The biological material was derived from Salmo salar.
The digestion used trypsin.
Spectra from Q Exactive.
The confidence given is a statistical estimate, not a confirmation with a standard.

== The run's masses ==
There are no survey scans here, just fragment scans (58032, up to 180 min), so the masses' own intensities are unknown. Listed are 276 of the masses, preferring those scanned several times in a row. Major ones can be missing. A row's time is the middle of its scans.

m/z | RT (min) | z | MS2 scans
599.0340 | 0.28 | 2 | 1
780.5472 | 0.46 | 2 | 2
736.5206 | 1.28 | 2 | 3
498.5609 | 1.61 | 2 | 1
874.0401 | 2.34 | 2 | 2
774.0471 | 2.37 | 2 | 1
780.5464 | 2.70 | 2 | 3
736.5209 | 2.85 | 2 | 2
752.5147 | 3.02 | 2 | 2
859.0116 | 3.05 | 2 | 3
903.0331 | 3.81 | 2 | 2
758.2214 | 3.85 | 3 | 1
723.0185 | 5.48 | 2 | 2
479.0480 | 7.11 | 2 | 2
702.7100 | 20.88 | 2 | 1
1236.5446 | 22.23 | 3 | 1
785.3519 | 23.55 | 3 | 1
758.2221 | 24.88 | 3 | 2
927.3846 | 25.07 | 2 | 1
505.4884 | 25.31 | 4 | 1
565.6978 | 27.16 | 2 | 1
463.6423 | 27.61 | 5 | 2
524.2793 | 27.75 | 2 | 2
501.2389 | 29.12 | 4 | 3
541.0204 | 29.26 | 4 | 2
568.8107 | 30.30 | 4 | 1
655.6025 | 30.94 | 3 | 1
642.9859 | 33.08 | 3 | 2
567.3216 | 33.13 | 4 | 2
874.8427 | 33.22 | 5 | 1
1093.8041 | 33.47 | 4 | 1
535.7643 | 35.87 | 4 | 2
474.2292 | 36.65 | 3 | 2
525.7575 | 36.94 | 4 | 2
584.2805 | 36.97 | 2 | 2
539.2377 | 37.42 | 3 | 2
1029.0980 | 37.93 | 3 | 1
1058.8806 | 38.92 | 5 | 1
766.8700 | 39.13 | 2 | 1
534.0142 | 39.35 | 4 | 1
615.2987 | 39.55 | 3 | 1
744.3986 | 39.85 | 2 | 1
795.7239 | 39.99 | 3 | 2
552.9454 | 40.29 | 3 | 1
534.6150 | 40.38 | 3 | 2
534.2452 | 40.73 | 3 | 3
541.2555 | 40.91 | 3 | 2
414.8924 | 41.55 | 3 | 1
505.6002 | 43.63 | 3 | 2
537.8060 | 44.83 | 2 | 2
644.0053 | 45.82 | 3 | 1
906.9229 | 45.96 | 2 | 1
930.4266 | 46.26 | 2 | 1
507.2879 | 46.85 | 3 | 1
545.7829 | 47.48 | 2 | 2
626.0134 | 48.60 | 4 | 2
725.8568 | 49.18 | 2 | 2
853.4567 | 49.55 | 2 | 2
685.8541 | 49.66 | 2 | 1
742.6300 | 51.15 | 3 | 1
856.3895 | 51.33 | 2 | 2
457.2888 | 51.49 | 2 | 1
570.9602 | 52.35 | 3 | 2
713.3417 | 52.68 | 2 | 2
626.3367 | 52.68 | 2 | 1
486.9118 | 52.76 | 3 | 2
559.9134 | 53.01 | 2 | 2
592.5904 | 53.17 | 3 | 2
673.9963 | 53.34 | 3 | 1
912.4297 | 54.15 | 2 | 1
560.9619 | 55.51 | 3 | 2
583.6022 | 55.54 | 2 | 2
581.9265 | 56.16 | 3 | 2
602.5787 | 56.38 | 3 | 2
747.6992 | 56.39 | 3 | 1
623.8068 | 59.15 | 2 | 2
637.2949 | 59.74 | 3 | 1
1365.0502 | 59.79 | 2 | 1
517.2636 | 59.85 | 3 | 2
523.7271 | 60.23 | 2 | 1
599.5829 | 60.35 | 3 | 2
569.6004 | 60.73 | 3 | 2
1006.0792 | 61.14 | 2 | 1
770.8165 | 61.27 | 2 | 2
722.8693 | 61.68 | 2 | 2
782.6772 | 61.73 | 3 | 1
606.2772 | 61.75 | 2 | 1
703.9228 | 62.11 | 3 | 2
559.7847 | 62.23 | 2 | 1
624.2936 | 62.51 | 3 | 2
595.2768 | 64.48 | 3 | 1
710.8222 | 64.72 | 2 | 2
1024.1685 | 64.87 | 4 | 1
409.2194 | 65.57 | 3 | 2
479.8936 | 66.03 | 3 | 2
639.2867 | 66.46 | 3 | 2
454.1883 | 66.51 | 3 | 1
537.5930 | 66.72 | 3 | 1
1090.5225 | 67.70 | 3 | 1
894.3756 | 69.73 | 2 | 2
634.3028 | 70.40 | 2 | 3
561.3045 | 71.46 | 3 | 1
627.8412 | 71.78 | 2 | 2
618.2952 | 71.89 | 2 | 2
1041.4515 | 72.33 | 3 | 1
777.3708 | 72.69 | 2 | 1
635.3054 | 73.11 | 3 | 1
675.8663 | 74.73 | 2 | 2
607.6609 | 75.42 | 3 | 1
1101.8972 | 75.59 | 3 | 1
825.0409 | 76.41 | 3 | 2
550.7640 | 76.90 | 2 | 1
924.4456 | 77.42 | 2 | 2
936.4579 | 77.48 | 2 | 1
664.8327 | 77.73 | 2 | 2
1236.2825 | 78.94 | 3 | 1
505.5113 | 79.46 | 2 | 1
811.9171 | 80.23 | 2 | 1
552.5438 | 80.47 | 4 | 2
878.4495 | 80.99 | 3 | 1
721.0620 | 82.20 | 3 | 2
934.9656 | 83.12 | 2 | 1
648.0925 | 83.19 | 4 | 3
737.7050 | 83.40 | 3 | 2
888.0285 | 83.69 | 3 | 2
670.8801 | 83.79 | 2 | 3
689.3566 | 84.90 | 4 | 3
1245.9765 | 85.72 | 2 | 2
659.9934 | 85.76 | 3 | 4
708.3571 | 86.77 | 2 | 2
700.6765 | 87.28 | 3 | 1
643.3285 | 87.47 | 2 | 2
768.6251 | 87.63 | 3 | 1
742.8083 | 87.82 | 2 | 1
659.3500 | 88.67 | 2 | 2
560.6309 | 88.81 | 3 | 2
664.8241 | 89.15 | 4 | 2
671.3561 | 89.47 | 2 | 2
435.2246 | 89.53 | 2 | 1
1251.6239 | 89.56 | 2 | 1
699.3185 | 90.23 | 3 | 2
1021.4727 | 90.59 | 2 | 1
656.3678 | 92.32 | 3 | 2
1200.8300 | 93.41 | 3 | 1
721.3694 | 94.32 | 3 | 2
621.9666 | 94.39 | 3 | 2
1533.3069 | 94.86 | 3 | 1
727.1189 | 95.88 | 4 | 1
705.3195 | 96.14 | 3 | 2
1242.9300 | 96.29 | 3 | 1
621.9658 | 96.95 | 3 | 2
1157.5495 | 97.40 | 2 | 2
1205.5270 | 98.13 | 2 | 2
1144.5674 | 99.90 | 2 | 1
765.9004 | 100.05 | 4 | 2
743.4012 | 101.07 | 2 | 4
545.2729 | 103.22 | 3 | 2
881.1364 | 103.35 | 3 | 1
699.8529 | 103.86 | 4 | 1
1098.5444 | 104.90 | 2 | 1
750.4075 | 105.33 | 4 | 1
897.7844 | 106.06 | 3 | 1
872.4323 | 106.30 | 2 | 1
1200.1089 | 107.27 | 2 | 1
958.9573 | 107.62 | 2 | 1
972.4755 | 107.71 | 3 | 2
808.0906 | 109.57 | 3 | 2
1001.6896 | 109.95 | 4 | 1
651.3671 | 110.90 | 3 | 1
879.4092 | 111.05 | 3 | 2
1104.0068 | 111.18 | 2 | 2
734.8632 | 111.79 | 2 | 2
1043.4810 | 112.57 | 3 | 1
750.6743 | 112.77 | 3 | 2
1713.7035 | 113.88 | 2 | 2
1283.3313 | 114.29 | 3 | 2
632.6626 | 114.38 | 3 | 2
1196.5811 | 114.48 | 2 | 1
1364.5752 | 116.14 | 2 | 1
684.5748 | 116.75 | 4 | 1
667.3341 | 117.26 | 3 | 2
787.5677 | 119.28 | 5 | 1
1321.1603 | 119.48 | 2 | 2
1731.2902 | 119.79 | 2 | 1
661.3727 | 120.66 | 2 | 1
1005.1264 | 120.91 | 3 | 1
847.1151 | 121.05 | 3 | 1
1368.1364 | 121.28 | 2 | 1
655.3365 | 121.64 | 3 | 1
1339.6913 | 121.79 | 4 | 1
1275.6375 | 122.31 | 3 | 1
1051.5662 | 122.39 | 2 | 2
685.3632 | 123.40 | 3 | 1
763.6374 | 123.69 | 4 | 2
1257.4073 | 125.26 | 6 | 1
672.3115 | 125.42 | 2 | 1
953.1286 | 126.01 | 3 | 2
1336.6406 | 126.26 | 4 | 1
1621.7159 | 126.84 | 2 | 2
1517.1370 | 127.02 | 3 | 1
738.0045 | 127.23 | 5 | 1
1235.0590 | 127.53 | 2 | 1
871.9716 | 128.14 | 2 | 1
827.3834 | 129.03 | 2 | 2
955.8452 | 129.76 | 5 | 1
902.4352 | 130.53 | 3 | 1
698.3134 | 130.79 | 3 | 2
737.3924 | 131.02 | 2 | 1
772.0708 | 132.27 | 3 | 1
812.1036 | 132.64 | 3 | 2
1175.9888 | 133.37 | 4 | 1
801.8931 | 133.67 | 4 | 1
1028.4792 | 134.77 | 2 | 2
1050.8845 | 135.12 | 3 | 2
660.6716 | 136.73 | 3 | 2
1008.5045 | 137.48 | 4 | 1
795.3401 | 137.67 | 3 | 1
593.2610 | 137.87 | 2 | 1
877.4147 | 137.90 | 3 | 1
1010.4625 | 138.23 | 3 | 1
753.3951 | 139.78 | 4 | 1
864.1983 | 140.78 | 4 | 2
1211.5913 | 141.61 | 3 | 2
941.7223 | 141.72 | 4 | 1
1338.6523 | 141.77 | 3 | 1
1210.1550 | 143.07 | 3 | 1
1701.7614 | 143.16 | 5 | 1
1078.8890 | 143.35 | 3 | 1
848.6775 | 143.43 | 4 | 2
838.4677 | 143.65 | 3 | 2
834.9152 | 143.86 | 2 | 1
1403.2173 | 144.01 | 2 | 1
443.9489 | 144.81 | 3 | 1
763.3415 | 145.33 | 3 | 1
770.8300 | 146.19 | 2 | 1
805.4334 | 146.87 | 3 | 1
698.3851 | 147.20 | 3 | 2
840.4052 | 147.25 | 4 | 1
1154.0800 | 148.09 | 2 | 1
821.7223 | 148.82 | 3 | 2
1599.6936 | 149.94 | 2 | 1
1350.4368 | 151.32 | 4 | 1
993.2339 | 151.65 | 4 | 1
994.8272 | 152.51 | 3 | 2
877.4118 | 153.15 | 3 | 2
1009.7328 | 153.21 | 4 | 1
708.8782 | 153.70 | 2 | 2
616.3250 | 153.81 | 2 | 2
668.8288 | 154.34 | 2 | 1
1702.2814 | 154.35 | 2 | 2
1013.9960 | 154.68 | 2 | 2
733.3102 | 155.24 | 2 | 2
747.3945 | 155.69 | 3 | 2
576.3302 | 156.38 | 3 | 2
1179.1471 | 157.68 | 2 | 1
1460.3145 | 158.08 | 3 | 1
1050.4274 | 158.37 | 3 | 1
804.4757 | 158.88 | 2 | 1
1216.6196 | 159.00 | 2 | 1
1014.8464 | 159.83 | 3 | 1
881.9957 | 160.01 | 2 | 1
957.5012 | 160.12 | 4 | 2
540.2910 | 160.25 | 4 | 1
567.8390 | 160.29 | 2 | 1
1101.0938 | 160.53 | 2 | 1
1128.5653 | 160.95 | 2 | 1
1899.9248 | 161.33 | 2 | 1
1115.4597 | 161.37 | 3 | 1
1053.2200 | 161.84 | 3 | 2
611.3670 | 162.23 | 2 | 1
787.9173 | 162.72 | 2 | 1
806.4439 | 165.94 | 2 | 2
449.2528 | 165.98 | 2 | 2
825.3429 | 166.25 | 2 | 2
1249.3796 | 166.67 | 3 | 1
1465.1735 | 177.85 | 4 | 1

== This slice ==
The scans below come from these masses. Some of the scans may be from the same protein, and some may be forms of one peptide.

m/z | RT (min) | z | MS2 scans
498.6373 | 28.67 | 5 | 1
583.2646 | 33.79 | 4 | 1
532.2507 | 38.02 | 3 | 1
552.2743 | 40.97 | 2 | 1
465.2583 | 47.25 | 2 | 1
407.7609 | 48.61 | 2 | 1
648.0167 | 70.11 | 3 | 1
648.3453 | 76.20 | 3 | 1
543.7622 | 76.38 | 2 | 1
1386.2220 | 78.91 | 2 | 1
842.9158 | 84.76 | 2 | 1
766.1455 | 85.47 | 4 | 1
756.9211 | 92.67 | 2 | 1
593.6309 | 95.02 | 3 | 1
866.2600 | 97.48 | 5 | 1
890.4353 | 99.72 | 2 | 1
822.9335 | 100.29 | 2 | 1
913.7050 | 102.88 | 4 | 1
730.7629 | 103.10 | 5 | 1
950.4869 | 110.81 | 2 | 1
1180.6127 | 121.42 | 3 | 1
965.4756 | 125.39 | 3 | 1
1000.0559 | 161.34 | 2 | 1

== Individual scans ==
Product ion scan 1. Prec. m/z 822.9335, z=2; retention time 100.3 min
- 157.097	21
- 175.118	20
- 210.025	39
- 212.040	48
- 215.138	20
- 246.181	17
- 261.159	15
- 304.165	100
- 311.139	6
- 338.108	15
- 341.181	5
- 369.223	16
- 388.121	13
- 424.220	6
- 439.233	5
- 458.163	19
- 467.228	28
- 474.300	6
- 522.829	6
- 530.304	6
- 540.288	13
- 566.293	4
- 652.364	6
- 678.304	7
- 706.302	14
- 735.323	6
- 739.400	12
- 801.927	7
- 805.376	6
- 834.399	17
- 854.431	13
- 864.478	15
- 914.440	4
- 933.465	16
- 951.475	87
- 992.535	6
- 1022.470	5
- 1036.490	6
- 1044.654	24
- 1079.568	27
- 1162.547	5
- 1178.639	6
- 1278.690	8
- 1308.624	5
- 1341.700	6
Labelled peaks: {"y2": 246.181, "y6": 652.364, "y7": 739.400, "y9": 951.475, "y10": 1079.568, "y10^2": 540.288, "y11": 1178.639, "y12": 1341.700, "b1": 157.097, "b2": 304.165, "b3": 467.228, "b4": 566.293, "y9-H2O": 933.465, "a3": 439.233, "int(FY)": 311.139, "int(KPD)": 341.181}
Proposed peptide: (+43.01)-LFYVKPDSYSGVVK
P(correct): 90%
Not ruled out: none found
Protein: Leukocyte cell-derived chemotaxin-2 isoform X1 (LOC106604583, A0A1S3RSY3)

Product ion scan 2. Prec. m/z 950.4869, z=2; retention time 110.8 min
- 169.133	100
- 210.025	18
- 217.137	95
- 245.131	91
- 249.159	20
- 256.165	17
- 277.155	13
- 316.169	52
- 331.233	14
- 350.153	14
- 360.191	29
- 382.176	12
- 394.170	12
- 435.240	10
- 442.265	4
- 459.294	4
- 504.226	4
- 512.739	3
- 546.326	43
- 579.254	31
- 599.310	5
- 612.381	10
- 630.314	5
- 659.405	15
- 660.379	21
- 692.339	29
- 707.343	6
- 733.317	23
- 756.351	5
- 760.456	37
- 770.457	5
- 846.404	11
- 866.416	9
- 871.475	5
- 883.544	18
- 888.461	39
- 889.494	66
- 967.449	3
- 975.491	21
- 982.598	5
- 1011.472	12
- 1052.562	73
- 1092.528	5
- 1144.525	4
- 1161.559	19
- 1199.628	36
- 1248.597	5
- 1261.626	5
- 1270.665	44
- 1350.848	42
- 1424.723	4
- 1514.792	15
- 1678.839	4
Labelled peaks: {"y3": 394.170, "y5": 579.254, "y6": 692.339, "y8": 888.461, "y9": 975.491, "y10": 1161.559, "b2": 277.155, "y4-H2O": 504.226, "b3-H2O": 360.191, "a2": 249.159}
Proposed peptide: YLTVYVWSPVIGQC(+57.02)SK
P(correct): 90%
Not ruled out: none found
Protein: A disintegrin and metalloproteinase with thrombospondin motifs 13 (adamts13, A0A1S3NJZ7)

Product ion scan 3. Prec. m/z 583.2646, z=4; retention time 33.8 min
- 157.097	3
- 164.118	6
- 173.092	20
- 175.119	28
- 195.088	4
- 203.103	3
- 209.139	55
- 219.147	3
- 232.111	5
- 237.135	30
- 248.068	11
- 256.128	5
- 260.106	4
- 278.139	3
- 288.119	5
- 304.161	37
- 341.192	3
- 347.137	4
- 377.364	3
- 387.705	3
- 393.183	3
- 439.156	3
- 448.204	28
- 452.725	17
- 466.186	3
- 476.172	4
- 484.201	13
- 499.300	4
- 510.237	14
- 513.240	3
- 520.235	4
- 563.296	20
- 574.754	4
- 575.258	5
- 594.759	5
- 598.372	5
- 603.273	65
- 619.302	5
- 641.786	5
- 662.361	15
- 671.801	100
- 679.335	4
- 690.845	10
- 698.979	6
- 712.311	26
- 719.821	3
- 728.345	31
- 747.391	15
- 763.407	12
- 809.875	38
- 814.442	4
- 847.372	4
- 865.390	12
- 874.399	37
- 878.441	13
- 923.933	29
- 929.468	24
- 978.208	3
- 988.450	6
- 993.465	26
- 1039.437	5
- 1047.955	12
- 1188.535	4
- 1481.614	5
Labelled peaks: {"y1": 175.119, "y2": 304.161, "y4": 520.235, "y5": 619.302, "y7^2": 452.725, "y8^2": 510.237, "y9^2": 574.754, "y10^2": 603.273, "y11^2": 671.801, "y11^3": 448.204, "y12^2": 728.345, "y13^2": 809.875, "y14^2": 874.399, "y15^2": 923.933, "b2": 237.135, "b4": 484.201, "b6": 712.311, "b8": 988.450, "y10-NH3^2": 594.759, "y12-NH3^2": 719.821, "y14-H2O^2": 865.390, "b4-H2O": 466.186, "b14-H2O^2": 847.372, "a2": 209.139, "int(HG)": 195.088, "int(C(+57.02)V-CO)": 232.111, "int(SC(+57.02))": 248.068, "int(C(+57.02)V)": 260.106, "int(VSC(+57.02))": 347.137, "int(HGED)": 439.156, "y9^2+i": 575.258}
Proposed peptide: HVSC(+57.02)VEYIHGEDREVSEER
P(correct): 99%
Not ruled out: none found
Protein: A disintegrin and metalloproteinase with thrombospondin motifs 13 (adamts13, A0A1S3NJZ7)
Looks chimeric with: TADDTVQM(+15.99)IR/2 at m/z 583.28, with b2 173.092, b3 288.119, y4 563.296, y5 662.361, y6 763.407, y7 878.441, y8 993.465

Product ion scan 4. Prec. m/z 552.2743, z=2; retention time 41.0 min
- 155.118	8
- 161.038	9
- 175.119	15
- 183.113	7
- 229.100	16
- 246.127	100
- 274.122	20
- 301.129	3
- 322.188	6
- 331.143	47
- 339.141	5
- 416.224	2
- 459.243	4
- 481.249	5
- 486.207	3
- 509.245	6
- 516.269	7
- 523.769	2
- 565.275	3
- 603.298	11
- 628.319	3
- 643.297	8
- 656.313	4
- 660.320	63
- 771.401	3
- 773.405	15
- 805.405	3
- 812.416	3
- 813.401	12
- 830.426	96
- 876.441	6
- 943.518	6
Labelled peaks: {"y1": 175.119, "y2": 322.188, "y3": 459.243, "y4": 516.269, "y5": 603.298, "y6": 660.320, "y7": 773.405, "y8": 830.426, "y9": 943.518, "b2": 274.122, "b3": 331.143, "y6-NH3": 643.297, "y8-H2O": 812.416, "y8-NH3": 813.401, "a2": 246.127, "int(GSGH)": 339.141}
Proposed peptide: C(+57.02)LGLGSGHFR
P(correct): 99%
Not ruled out: none found
Protein: Fibronectin (LOC106593628, A0ABM3D583)

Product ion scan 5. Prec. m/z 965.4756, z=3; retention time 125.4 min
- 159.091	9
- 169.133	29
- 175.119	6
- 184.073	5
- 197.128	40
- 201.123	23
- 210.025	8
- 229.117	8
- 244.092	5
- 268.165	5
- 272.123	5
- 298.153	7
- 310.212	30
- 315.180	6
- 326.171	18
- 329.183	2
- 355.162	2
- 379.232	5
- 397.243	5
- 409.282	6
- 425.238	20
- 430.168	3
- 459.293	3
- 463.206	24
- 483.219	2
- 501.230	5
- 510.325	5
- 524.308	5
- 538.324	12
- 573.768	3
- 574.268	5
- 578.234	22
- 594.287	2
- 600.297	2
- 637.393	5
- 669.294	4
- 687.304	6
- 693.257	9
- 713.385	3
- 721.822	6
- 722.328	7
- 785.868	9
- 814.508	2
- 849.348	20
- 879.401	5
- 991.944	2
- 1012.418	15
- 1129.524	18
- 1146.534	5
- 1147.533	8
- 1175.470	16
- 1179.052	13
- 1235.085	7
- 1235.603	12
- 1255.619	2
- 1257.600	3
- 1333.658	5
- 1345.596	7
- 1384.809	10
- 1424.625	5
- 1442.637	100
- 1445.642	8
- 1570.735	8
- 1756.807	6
Labelled peaks: {"y1": 175.119, "y3": 463.206, "y4": 578.234, "y5": 693.257, "y7": 849.348, "y8": 1012.418, "y9": 1175.470, "y11": 1345.596, "y12": 1442.637, "y12^2": 721.822, "y13": 1570.735, "y13^2": 785.868, "y14": 1756.807, "y19^2": 1129.524, "y20^2": 1179.052, "y21^2": 1235.603, "y23^2": 1333.658, "b2": 229.117, "b3": 326.171, "b4": 425.238, "b5": 538.324, "b6": 637.393, "y12-H2O": 1424.625, "y16-H2O^2": 991.944, "a2": 201.123, "a4": 397.243, "a5": 510.325, "int(PV-CO)": 169.133, "int(PV)": 197.128, "int(DQ)": 244.092, "int(PGL)": 268.165, "int(GVD)": 272.123, "int(LPV)": 310.212, "int(WK)": 315.180, "int(PVLV)": 409.282, "Imm-W": 159.091, "y12^2+i": 722.328}
Proposed peptide: DLPVLVGSLQ(+0.98)DWKPGLYYGVDDQC(+57.02)R
P(correct): 85%
Not ruled out: other - 15%
Protein: A disintegrin and metalloproteinase with thrombospondin motifs 13 (adamts13, A0A1S3NJZ7)

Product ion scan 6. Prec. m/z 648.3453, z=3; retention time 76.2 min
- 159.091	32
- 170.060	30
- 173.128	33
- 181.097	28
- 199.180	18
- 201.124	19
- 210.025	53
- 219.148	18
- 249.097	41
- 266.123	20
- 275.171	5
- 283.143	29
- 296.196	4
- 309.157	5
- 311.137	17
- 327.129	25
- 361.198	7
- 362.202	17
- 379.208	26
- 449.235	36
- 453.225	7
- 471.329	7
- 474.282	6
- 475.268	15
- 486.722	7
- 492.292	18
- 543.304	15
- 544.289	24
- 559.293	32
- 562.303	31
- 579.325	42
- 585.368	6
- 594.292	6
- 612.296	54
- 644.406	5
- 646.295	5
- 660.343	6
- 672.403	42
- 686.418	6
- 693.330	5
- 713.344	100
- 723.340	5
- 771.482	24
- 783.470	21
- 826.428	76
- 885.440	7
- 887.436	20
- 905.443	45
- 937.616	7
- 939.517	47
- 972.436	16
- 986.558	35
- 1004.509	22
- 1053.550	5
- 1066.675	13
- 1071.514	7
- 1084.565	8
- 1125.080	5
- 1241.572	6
Labelled peaks: {"y2": 275.171, "y3": 362.202, "y4": 449.235, "y5": 612.296, "y6": 713.344, "y7": 826.428, "y8": 939.517, "b2": 266.123, "b3": 379.208, "b4": 492.292, "b5": 579.325, "b9": 905.443, "b9^2": 453.225, "b10": 1004.509, "y5-H2O": 594.292, "b2-NH3": 249.097, "b3-H2O": 361.198, "b4-H2O": 474.282, "b4-NH3": 475.268, "b5-NH3": 562.303, "b9-H2O": 887.436, "int(LS-CO)": 173.128, "int(LS)": 201.124, "int(PGN(+0.98)G)": 327.129}
Proposed peptide: QHLLSPGN(+0.98)GVLLTYSSQK
P(correct): 90%
Not ruled out: none found
Protein: A disintegrin and metalloproteinase with thrombospondin motifs 13 (adamts13, A0A1S3NJZ7)

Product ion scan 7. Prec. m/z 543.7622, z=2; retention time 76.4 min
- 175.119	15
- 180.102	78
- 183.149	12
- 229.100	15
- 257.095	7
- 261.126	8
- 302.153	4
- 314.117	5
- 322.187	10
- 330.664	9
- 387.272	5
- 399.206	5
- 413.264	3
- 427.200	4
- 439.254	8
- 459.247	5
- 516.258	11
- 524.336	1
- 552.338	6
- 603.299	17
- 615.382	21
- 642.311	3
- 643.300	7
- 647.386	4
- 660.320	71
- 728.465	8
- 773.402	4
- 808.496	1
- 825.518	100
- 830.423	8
Relative to scan 4, this peptide measures about 17.02 Da lighter. The peaks in common include that scan's y1, y2, y3, y5, y6, y7 and y8. Shifted by that mass: that scan's b2 to 257.095, b3 to 314.117.
Labelled peaks: {"y1": 175.119, "y2": 322.187, "y3": 459.247, "y5": 603.299, "y5^2": 302.153, "y6": 660.320, "y6^2": 330.664, "y7": 773.402, "y8": 830.423, "b2": 257.095, "b3": 314.117, "b4": 427.200, "y6-H2O": 642.311, "y6-NH3": 643.300, "a2": 229.100, "a4": 399.206}
Proposed peptide: C(+39.99)LGLGSGHFR
P(correct): 75%
Not ruled out: other - 25%
Protein: Fibronectin (LOC106593628, A0ABM3D583), if the peptide is right

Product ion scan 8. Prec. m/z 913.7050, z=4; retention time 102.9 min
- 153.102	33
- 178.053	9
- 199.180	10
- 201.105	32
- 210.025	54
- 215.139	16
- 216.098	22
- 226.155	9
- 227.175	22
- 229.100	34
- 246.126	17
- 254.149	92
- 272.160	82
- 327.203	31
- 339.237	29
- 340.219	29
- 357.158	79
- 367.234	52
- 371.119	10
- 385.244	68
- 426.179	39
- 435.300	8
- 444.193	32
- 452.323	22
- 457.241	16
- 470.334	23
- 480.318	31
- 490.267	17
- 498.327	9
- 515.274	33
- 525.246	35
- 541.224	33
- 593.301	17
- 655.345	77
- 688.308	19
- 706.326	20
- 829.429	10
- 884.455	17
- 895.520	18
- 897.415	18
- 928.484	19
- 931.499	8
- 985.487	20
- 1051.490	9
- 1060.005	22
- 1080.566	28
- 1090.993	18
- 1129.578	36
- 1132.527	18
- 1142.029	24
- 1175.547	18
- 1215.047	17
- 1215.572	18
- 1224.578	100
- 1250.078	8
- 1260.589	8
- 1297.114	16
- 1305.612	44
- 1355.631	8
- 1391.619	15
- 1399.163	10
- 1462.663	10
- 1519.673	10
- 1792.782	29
Labelled peaks: {"y3": 457.241, "y5": 655.345, "y8": 985.487, "y12": 1519.673, "y20^2": 1175.547, "y22^2": 1305.612, "y25^2": 1462.663, "y27^3": 1051.490, "b3": 272.160, "b4": 385.244, "b5": 498.327, "y21-NH3^2": 1215.572, "y22-NH3^2": 1297.114, "b2-H2O": 153.102, "b3-H2O": 254.149, "b4-H2O": 367.234, "b5-H2O": 480.318, "a5": 470.334, "int(PTK)": 327.203, "int(PMQ)": 357.158, "int(PMQS)": 444.193, "int(PTKY)": 490.267, "int(PGITSH)": 593.301, "int(PMQSVY)": 706.326}
Proposed peptide: IGTLLPMQSVYPGITSHVHVQMC(+57.02)DKSDPTKYF with an M+2 precursor
P(correct): 85%
Not ruled out: IGTLLPMQSVYPGITSHVHVQ(+0.98)MC(+57.02)DKSDPTKYF with an M+1 precursor - 5%
The extra dalton could be deamidation or an isotope peak.
Protein: Leukocyte cell-derived chemotaxin-2 isoform X1 (LOC106604583, A0A1S3RSY3)

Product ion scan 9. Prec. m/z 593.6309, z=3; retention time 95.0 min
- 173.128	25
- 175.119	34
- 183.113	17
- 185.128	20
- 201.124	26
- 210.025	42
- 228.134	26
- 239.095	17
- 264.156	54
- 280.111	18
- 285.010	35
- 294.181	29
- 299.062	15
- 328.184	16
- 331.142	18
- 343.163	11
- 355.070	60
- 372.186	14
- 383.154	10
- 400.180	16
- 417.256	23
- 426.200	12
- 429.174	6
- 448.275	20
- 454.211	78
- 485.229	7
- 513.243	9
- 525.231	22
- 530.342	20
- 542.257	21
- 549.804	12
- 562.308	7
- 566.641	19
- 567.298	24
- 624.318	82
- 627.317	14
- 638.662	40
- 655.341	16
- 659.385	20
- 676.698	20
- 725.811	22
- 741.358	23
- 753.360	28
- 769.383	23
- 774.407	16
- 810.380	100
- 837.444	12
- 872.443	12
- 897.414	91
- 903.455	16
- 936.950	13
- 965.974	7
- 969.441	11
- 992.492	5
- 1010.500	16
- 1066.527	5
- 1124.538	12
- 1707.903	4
Labelled peaks: {"y2": 294.181, "y3": 454.211, "y4": 567.298, "y5": 624.318, "y6": 753.360, "y7": 810.380, "y8": 897.414, "y9": 1010.500, "y10": 1124.538, "b6": 542.257, "b7": 655.341, "b8": 769.383, "y9-H2O": 992.492, "b6-NH3": 525.231, "int(GLC(+57.02))": 331.142, "int(IND)": 343.163, "int(NLSG)": 372.186, "int(INDG)": 400.180}
Proposed peptide: AAINDGINLSGEGLC(+57.02)FK
P(correct): 99%
Not ruled out: none found
Protein: Leukocyte cell-derived chemotaxin-2 isoform X1 (LOC106604583, A0A1S3RSY3)

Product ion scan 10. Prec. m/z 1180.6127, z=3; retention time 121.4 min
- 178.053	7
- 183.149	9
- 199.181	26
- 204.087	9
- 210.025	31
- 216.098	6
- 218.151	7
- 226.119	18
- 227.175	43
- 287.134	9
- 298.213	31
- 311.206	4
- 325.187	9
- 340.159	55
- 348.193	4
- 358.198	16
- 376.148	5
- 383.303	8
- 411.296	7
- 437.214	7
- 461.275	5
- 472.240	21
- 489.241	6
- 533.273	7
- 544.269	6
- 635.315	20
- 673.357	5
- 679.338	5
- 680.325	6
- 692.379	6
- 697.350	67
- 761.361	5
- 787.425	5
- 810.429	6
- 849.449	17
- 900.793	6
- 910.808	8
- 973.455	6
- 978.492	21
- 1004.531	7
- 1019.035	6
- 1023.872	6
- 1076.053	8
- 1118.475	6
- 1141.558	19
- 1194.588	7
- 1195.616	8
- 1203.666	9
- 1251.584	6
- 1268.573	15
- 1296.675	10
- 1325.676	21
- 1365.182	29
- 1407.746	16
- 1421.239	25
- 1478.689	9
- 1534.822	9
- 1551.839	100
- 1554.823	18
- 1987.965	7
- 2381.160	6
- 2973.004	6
Labelled peaks: {"y3": 358.198, "y4": 472.240, "y6": 697.350, "y7": 810.429, "b25^2": 1421.239, "y6-H2O": 679.338, "y6-NH3": 680.325, "b3-NH3": 325.187, "b9-NH3^2": 533.273}
Proposed peptide: KVNIQC(+57.02)PIEC(+57.02)LRPELLADALAEGHIPQNPLE with an M+2 precursor
P(correct): 40%
Not ruled out: KVN(+0.98)IQC(+57.02)PIEC(+57.02)LRPELLADALAEGHIPQNPLE with an M+1 precursor - 10%; KVNIQ(+0.98)C(+57.02)PIEC(+57.02)LRPELLADALAEGHIPQNPLE with an M+1 precursor - 5%; other - 45%
The extra dalton could be deamidation or an isotope peak.
Protein: Fibronectin (LOC106593628, A0ABM3D583), if the peptide is right

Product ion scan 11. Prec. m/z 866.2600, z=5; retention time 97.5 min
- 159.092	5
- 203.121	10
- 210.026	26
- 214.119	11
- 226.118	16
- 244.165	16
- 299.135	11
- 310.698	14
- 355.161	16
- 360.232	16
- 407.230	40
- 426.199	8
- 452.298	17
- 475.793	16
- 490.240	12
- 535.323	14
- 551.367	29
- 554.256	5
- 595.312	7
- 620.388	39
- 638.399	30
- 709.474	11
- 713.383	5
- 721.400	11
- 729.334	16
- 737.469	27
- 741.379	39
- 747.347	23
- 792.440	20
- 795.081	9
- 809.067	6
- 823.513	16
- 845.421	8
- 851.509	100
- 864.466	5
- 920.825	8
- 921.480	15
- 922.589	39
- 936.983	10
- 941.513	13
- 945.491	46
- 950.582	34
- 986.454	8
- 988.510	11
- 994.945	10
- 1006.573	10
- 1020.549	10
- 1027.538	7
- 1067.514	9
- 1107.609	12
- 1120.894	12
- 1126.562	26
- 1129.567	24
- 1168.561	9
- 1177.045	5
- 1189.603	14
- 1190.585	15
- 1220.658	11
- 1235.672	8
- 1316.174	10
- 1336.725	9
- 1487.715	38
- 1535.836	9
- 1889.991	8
Labelled peaks: {"y3": 407.230, "y4": 535.323, "y5": 721.400, "y6": 792.440, "y8": 1006.573, "y10": 1235.672, "y11": 1336.725, "y13": 1535.836, "y16": 1889.991, "y16^2": 945.491, "b4": 452.298, "b5": 551.367, "b6": 638.399, "b7": 737.469, "b8": 851.509, "b9": 950.582, "b9^2": 475.793, "y16-NH3^2": 936.983, "y20-H2O^2": 1129.567, "b6-H2O": 620.388, "b6-H2O^2": 310.698, "b7-H2O^2": 360.232, "a7": 709.474, "a8": 823.513, "a9": 922.589, "int(VN)": 214.119, "int(PQ)": 226.118, "int(PGGS)": 299.135, "int(PQE)": 355.161, "int(PQEA)": 426.199, "int(PQEAQ)": 554.256, "Imm-W": 159.092}
Proposed peptide: RVPVVSVNVPGGSPFGFPEKDTGIPQEAQTQTTIAWKPYK with an M+1 precursor
P(correct): 90%
Not ruled out: none found
Protein: Fibronectin (LOC106593628, A0ABM3D583)

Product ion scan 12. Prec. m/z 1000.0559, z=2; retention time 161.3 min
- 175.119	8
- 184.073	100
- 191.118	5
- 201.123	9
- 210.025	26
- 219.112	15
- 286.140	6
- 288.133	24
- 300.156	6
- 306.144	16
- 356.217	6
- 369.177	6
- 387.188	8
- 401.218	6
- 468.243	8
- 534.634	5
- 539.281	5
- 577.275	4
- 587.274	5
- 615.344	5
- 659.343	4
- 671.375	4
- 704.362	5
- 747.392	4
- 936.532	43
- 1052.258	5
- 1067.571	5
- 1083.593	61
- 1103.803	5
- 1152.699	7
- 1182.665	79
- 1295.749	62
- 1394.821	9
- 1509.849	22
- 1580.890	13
Labelled peaks: {"y1": 175.119, "y8": 936.532, "y9": 1083.593, "y10": 1182.665, "y11": 1295.749, "y12": 1394.821, "y13": 1509.849, "y14": 1580.890, "b2": 219.112, "b3": 306.144, "b7": 704.362, "b3-H2O": 288.133, "b4-H2O": 401.218, "b6-H2O": 587.274, "a2": 191.118, "int(SL)": 201.123, "int(ADV)": 286.140, "int(LAD)": 300.156, "int(SLAD)": 387.188}
Proposed peptide: AFSLADVIVFPVIAYAFR
P(correct): 99%
Not ruled out: none found
Protein: Glutathione S-transferase A (GSTA, B9EM96)

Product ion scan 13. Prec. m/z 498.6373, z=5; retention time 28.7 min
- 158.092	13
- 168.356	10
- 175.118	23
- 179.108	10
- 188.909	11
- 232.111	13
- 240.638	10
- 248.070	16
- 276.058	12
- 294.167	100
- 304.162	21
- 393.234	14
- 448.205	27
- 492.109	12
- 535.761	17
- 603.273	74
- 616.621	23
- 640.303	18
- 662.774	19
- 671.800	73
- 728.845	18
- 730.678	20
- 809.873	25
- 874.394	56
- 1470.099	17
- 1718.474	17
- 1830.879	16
Labelled peaks: {"y1": 175.118, "y2": 304.162, "y10^2": 603.273, "y11^2": 671.800, "y11^3": 448.205, "y13^2": 809.873, "y14^2": 874.394, "b2": 294.167, "b3": 393.234, "b4^2": 240.638, "b5": 640.303, "y1-NH3": 158.092, "int(SC(+57.02))": 248.070}
Proposed peptide: RHVSC(+57.02)VEYIHGEDREVSEER with an M+3 precursor
P(correct): 99%
Not ruled out: none found
Protein: A disintegrin and metalloproteinase with thrombospondin motifs 13 (adamts13, A0A1S3NJZ7)

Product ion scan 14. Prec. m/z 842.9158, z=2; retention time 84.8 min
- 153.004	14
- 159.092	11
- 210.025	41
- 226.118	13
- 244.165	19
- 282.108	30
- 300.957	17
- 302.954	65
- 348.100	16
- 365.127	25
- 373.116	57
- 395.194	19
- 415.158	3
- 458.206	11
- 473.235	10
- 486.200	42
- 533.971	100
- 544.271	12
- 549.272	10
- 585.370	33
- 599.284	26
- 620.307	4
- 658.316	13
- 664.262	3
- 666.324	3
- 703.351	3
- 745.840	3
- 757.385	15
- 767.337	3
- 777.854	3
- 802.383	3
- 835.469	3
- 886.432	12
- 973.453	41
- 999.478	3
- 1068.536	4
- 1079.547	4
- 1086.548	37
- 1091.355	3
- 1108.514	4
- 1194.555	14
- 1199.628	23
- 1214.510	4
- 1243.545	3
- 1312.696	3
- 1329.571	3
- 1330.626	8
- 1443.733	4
Labelled peaks: {"y2": 244.165, "y4": 473.235, "y5": 544.271, "y6": 658.316, "y7": 757.385, "y8": 886.432, "y9": 973.453, "y10": 1086.548, "y11": 1199.628, "y12": 1312.696, "b3": 373.116, "b4": 486.200, "b5": 599.284, "y10-H2O": 1068.536, "a4": 458.206, "int(NADN)": 415.158}
Proposed peptide: DPC(+57.02)LIISEVNADNPK
P(correct): 99%
Not ruled out: none found
Protein: Uncharacterized protein si:ch211-183d21.1 (si:ch211-183d21.1, A0A1S3NFZ3)

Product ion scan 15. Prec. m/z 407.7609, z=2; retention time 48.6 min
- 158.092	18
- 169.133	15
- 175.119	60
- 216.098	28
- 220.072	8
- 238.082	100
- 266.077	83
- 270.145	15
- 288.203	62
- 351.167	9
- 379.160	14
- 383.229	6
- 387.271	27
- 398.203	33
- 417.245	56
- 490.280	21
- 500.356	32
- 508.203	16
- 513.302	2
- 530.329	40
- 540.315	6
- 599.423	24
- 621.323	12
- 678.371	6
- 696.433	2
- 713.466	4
Labelled peaks: {"y1": 175.119, "y3": 387.271, "y4": 500.356, "y5": 599.423, "y6": 713.466, "b2": 216.098, "y1-NH3": 158.092, "y6-NH3": 696.433}
Proposed peptide: TNVLLVR
P(correct): 99%
Not ruled out: none found
Protein: A disintegrin and metalloproteinase with thrombospondin motifs 13 (adamts13, A0A1S3NJZ7)

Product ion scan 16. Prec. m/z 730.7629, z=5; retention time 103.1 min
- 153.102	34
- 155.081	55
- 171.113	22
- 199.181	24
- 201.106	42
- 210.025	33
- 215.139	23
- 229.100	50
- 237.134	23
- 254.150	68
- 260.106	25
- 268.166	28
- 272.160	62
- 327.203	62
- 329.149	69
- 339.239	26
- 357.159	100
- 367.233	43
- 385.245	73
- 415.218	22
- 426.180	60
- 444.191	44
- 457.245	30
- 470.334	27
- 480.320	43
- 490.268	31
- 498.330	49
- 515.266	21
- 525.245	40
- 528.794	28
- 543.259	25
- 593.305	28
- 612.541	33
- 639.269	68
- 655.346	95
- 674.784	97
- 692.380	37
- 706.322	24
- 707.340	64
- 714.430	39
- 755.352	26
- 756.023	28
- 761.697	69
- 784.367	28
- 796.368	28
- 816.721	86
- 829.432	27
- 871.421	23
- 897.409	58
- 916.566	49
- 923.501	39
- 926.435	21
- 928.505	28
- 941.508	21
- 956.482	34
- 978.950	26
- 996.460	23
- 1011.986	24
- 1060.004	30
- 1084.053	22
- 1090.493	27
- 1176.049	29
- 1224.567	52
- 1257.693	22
Labelled peaks: {"y2": 329.149, "y3": 457.245, "y5": 655.346, "y16^2": 996.460, "y18^2": 1090.493, "b2": 171.113, "b3": 272.160, "b4": 385.245, "b5": 498.330, "b9": 941.508, "b2-H2O": 153.102, "b3-H2O": 254.150, "b4-H2O": 367.233, "b5-H2O": 480.320, "b9-H2O": 923.501, "a5": 470.334, "int(PGI)": 268.166, "int(PTK)": 327.203, "int(PMQ)": 357.159, "int(PMQS)": 444.191, "int(PTKY)": 490.268, "int(PMQSV)": 543.259, "int(PGITSH)": 593.305, "int(PMQSVY)": 706.322}
Proposed peptide: IGTLLPMQSVYPGITSHVHVQMC(+57.02)DKSDPTKYF
P(correct): 90%
Not ruled out: none found
Protein: Leukocyte cell-derived chemotaxin-2 isoform X1 (LOC106604583, A0A1S3RSY3)

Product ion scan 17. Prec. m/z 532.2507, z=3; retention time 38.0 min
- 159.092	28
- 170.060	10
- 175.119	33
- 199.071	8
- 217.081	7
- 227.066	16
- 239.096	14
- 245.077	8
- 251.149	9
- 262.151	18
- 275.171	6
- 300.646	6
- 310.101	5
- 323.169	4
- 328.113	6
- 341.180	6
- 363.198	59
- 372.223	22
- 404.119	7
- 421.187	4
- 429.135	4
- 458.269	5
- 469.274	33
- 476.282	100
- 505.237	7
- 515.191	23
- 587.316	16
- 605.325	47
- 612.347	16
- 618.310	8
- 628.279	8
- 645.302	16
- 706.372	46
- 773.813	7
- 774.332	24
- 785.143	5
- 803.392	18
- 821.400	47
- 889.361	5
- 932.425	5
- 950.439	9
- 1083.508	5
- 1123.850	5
Labelled peaks: {"y1": 175.119, "y2": 262.151, "y3": 363.198, "y4": 476.282, "y5": 605.325, "y6": 706.372, "y7": 821.400, "y8": 950.439, "b5": 645.302, "y4-H2O": 458.269, "y5-H2O": 587.316, "y7-H2O": 803.392, "y8-H2O": 932.425, "b4-NH3": 515.191, "b5-NH3": 628.279, "int(DT-H2O)": 199.071, "int(DT)": 217.081, "int(ED-H2O)": 227.066, "int(ED)": 245.077}
Proposed peptide: KC(+57.02)DQLEDTELTSR
P(correct): 99%
Not ruled out: none found
Protein: A disintegrin and metalloproteinase with thrombospondin motifs 13 (adamts13, A0A1S3NJZ7)

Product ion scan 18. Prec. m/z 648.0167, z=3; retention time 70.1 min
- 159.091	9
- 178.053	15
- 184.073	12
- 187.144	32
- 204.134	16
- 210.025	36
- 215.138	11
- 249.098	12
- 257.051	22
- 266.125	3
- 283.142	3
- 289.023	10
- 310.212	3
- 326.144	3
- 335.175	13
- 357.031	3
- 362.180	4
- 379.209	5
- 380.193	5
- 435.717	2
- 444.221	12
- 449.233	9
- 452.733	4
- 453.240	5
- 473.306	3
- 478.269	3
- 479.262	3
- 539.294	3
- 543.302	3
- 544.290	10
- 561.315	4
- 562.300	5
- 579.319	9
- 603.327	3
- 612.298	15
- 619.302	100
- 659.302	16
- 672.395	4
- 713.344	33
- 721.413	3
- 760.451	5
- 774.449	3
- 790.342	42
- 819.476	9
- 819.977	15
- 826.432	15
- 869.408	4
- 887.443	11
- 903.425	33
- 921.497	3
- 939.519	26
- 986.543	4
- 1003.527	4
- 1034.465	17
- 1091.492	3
Against scan 6, this peptide measures about 0.99 Da lighter. Recurring here: that scan's b2, b3, b5, y4, y5, y6, y7 and y8. Moved by the same mass, divided by the ion's charge: that scan's b9^2 to 452.733, b10 to 1003.527.
Labelled peaks: {"y4": 449.233, "y5": 612.298, "y6": 713.344, "y7": 826.432, "y8": 939.519, "b2": 266.125, "b3": 379.209, "b5": 579.319, "b9^2": 452.733, "b10": 1003.527, "y8-H2O": 921.497, "y10-H2O^2": 539.294, "b2-NH3": 249.098, "b3-NH3": 362.180, "b5-H2O": 561.315, "b5-NH3": 562.300, "b9-NH3": 887.443, "b9-NH3^2": 444.221, "int(PGNG)": 326.144}
Proposed peptide: QHLLSPGNGVLLTYSSQK
P(correct): 99%
Not ruled out: none found
Protein: A disintegrin and metalloproteinase with thrombospondin motifs 13 (adamts13, A0A1S3NJZ7)

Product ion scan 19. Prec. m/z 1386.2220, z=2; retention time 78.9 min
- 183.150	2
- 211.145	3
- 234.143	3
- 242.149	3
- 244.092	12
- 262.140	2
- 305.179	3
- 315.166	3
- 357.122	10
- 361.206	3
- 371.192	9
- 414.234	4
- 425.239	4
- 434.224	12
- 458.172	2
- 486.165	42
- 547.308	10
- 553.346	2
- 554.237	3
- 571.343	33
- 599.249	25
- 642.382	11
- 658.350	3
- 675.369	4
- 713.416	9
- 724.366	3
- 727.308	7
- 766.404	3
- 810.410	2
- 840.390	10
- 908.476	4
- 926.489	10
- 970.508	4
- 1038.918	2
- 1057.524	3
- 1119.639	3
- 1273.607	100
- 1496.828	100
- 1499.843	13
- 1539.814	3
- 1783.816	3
Labelled peaks: {"y2": 262.140, "y4": 434.224, "b2": 242.149, "b7": 713.416, "y3-H2O": 315.166}
Proposed peptide: QLTLSGIYTHITKHYPYYRTADK with an M+2 precursor
P(correct): 55%
Not ruled out: LTASYSLELNTLMQRMLEKTPSSR with an M+2 precursor - 5%; other - 40%
The fragments do not clearly separate these candidates.
Protein: Forkhead box protein K1 (LOC106593434, A0ABM3E872), if the peptide is right

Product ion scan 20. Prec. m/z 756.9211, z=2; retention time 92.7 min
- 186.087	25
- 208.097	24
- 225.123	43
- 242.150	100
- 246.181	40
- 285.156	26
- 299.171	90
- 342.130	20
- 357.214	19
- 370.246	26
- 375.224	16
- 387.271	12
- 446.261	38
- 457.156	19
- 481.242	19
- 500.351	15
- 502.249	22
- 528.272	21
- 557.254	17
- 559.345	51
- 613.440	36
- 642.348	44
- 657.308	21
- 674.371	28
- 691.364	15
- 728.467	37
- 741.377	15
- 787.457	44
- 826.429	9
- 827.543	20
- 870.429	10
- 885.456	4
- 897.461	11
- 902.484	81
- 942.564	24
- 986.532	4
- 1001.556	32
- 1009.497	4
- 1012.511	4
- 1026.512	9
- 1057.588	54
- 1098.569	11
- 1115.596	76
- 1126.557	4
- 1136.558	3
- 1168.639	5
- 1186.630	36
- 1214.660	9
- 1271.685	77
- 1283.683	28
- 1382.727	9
Labelled peaks: {"y2": 246.181, "y3": 375.224, "y4": 446.261, "y5": 559.345, "y6": 674.371, "y7": 787.457, "y8": 902.484, "y9": 1001.556, "y10": 1115.596, "y11": 1214.660, "y12": 1271.685, "b2": 242.150, "b3": 299.171, "y3-H2O": 357.214, "y8-NH3": 885.456, "y10-NH3": 1098.569, "y13-NH3": 1382.727, "y13-H2O^2": 691.364, "b2-NH3": 225.123, "int(QG)": 186.087, "int(QGV)": 285.156}
Proposed peptide: IQGVNVDLDLAEVK
P(correct): 90%
Not ruled out: none found
Protein: Vitamin K-dependent protein S isoform X1 (LOC106612582, A0A1S3SYC9)

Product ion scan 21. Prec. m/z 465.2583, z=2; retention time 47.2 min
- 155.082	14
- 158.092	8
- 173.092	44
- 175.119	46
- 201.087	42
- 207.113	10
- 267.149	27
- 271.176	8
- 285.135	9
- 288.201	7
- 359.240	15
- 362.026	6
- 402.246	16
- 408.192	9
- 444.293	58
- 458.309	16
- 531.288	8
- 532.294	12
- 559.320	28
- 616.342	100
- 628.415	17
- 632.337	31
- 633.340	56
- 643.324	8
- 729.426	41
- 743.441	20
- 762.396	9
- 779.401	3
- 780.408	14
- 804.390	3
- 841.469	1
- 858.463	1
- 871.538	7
Labelled peaks: {"y1": 175.119, "y2": 288.201, "y4": 444.293, "y5": 559.320, "y6": 616.342, "y7": 729.426, "y8": 858.463, "b2": 201.087, "y1-NH3": 158.092, "y2-NH3": 271.176, "a2": 173.092}
Proposed peptide: AEIGN(+0.98)GVLR
P(correct): 99%
Not ruled out: none found
Protein: Vitamin K-dependent protein S isoform X1 (LOC106612582, A0A1S3SYC9)

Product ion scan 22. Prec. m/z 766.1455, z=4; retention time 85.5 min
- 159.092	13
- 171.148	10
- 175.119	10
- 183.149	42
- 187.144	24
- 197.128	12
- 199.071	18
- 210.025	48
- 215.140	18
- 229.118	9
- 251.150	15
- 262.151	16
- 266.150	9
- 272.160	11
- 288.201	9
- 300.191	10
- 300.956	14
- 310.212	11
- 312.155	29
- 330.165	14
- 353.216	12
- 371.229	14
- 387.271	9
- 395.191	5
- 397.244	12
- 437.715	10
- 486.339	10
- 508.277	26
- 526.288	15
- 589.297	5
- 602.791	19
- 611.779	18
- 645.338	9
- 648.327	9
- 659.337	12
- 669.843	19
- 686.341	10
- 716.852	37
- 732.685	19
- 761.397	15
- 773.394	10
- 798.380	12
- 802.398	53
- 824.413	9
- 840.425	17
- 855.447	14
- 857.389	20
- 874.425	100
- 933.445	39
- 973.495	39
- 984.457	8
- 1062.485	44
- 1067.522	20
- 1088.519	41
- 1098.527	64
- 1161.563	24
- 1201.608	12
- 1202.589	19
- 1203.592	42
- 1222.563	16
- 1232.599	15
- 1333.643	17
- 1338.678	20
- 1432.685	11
Labelled peaks: {"y1": 175.119, "y2": 262.151, "y5": 648.327, "y7": 874.425, "y7^2": 437.715, "y8": 973.495, "y9": 1088.519, "y10": 1201.608, "y11": 1338.678, "y11^2": 669.843, "y21^3": 802.398, "b3": 330.165, "y7-NH3": 857.389, "b2-H2O": 199.071, "b3-H2O": 312.155, "b5-H2O": 526.288}
Proposed peptide: ESLLTLPLPNRPGGYDHLDVPEEKESR
P(correct): 90%
Not ruled out: none found
Protein: Fibronectin (LOC106593628, A0ABM3D583)

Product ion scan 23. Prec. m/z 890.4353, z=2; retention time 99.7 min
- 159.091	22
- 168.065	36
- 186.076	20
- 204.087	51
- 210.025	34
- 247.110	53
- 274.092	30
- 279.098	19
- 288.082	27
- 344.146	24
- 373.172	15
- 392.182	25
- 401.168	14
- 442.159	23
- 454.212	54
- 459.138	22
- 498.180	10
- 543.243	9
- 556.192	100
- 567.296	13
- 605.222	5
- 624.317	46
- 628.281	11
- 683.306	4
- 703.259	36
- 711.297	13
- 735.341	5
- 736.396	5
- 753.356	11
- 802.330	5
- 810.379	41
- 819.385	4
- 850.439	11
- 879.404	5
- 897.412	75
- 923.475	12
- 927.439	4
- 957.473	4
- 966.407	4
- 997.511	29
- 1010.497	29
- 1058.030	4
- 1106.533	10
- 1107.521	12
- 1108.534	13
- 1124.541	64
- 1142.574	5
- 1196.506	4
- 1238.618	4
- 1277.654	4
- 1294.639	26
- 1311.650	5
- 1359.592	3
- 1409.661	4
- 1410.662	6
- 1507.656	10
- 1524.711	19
Compared with scan 9, the neutral mass is about 0.99 Da heavier. Shared peaks include that scan's y3, y4, y5, y6, y7, y8, y9 and y10. Moved by the same mass: that scan's b6 to 543.243.
Labelled peaks: {"y3": 454.212, "y4": 567.296, "y5": 624.317, "y6": 753.356, "y7": 810.379, "y8": 897.412, "y9": 1010.497, "y10": 1124.541, "y12": 1294.639, "y13": 1409.661, "y14": 1524.711, "y15^2": 819.385, "b6": 543.243, "y6-H2O": 735.341, "y8-H2O": 879.404, "y10-H2O": 1106.533, "y10-NH3": 1107.521, "y14-NH3": 1507.656, "int(N(+0.98)DG)": 288.082, "int(IN(+0.98)D)": 344.146, "int(IN(+0.98)DG)": 401.168, "y13+i": 1410.662}
Proposed peptide: AAIN(+0.98)DGINLSGEGLC(+57.02)FK
P(correct): 95%
Not ruled out: none found
Protein: Leukocyte cell-derived chemotaxin-2 isoform X1 (LOC106604583, A0A1S3RSY3)

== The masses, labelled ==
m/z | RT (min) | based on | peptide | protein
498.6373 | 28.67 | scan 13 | RHVSC(+57.02)VEYIHGEDREVSEER with an M+3 precursor | adamts13
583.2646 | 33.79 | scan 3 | HVSC(+57.02)VEYIHGEDREVSEER | adamts13
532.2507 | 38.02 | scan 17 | KC(+57.02)DQLEDTELTSR | adamts13
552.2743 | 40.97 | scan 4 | C(+57.02)LGLGSGHFR | Fibronectin (A0ABM3D583)
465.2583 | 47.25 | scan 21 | AEIGN(+0.98)GVLR | Vitamin K-dependent protein S isoform X1 (A0A1S3SYC9)
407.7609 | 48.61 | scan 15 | TNVLLVR | adamts13
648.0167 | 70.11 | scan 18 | QHLLSPGNGVLLTYSSQK | adamts13
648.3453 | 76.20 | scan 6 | QHLLSPGN(+0.98)GVLLTYSSQK | adamts13
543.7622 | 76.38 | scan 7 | C(+39.99)LGLGSGHFR (uncertain) | Fibronectin (A0ABM3D583), if the peptide is right
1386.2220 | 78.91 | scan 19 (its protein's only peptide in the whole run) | QLTLSGIYTHITKHYPYYRTADK with an M+2 precursor (uncertain) | Forkhead box protein K1 (A0ABM3E872), if the peptide is right (rests on one peptide)
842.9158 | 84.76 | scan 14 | DPC(+57.02)LIISEVNADNPK | si:ch211-183d21.1
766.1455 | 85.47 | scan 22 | ESLLTLPLPNRPGGYDHLDVPEEKESR | Fibronectin (A0ABM3D583)
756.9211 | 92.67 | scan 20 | IQGVNVDLDLAEVK | Vitamin K-dependent protein S isoform X1 (A0A1S3SYC9)
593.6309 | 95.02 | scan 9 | AAINDGINLSGEGLC(+57.02)FK | Leukocyte cell-derived chemotaxin-2 isoform X1 (A0A1S3RSY3)
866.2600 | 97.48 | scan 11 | RVPVVSVNVPGGSPFGFPEKDTGIPQEAQTQTTIAWKPYK with an M+1 precursor | Fibronectin (A0ABM3D583)
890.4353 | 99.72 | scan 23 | AAIN(+0.98)DGINLSGEGLC(+57.02)FK | Leukocyte cell-derived chemotaxin-2 isoform X1 (A0A1S3RSY3)
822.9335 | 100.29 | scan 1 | (+43.01)-LFYVKPDSYSGVVK | Leukocyte cell-derived chemotaxin-2 isoform X1 (A0A1S3RSY3)
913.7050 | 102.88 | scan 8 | IGTLLPMQSVYPGITSHVHVQMC(+57.02)DKSDPTKYF with an M+2 precursor | Leukocyte cell-derived chemotaxin-2 isoform X1 (A0A1S3RSY3)
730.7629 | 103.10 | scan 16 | IGTLLPMQSVYPGITSHVHVQMC(+57.02)DKSDPTKYF | Leukocyte cell-derived chemotaxin-2 isoform X1 (A0A1S3RSY3)
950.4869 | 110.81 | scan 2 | YLTVYVWSPVIGQC(+57.02)SK | adamts13
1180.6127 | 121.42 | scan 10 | KVNIQC(+57.02)PIEC(+57.02)LRPELLADALAEGHIPQNPLE with an M+2 precursor (only a guess) | Fibronectin (A0ABM3D583), if the peptide is right
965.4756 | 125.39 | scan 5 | DLPVLVGSLQ(+0.98)DWKPGLYYGVDDQC(+57.02)R | adamts13
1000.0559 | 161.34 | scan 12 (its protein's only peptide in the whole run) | AFSLADVIVFPVIAYAFR | GSTA (rests on one peptide)

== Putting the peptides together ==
- Scans 1, 8, 9, 16 and 23: 3 peptides of Leukocyte cell-derived chemotaxin-2 isoform X1 (LOC106604583, A0A1S3RSY3). These scans cover residues 133-163 and 168-199 of its 199 residues.
- Scans 2, 3, 5, 6, 13, 15, 17 and 18: 7 peptides of A disintegrin and metalloproteinase with thrombospondin motifs 13 (adamts13, A0A1S3NJZ7). These scans cover residues 413-437, 1022-1037, 1165-1184 and 1398-1435 of its 1555 residues.
- Scans 4, 11 and 22: 3 peptides of Fibronectin (LOC106593628, A0ABM3D583). These scans cover residues 2103-2129, 2203-2242 and 2351-2360 of its 2505 residues. Scans 7 and 10 may belong here too.
- Scans 20 and 21: 2 peptides of Vitamin K-dependent protein S isoform X1 (LOC106612582, A0A1S3SYC9). These scans cover residues 179-187 and 396-409 of its 428 residues.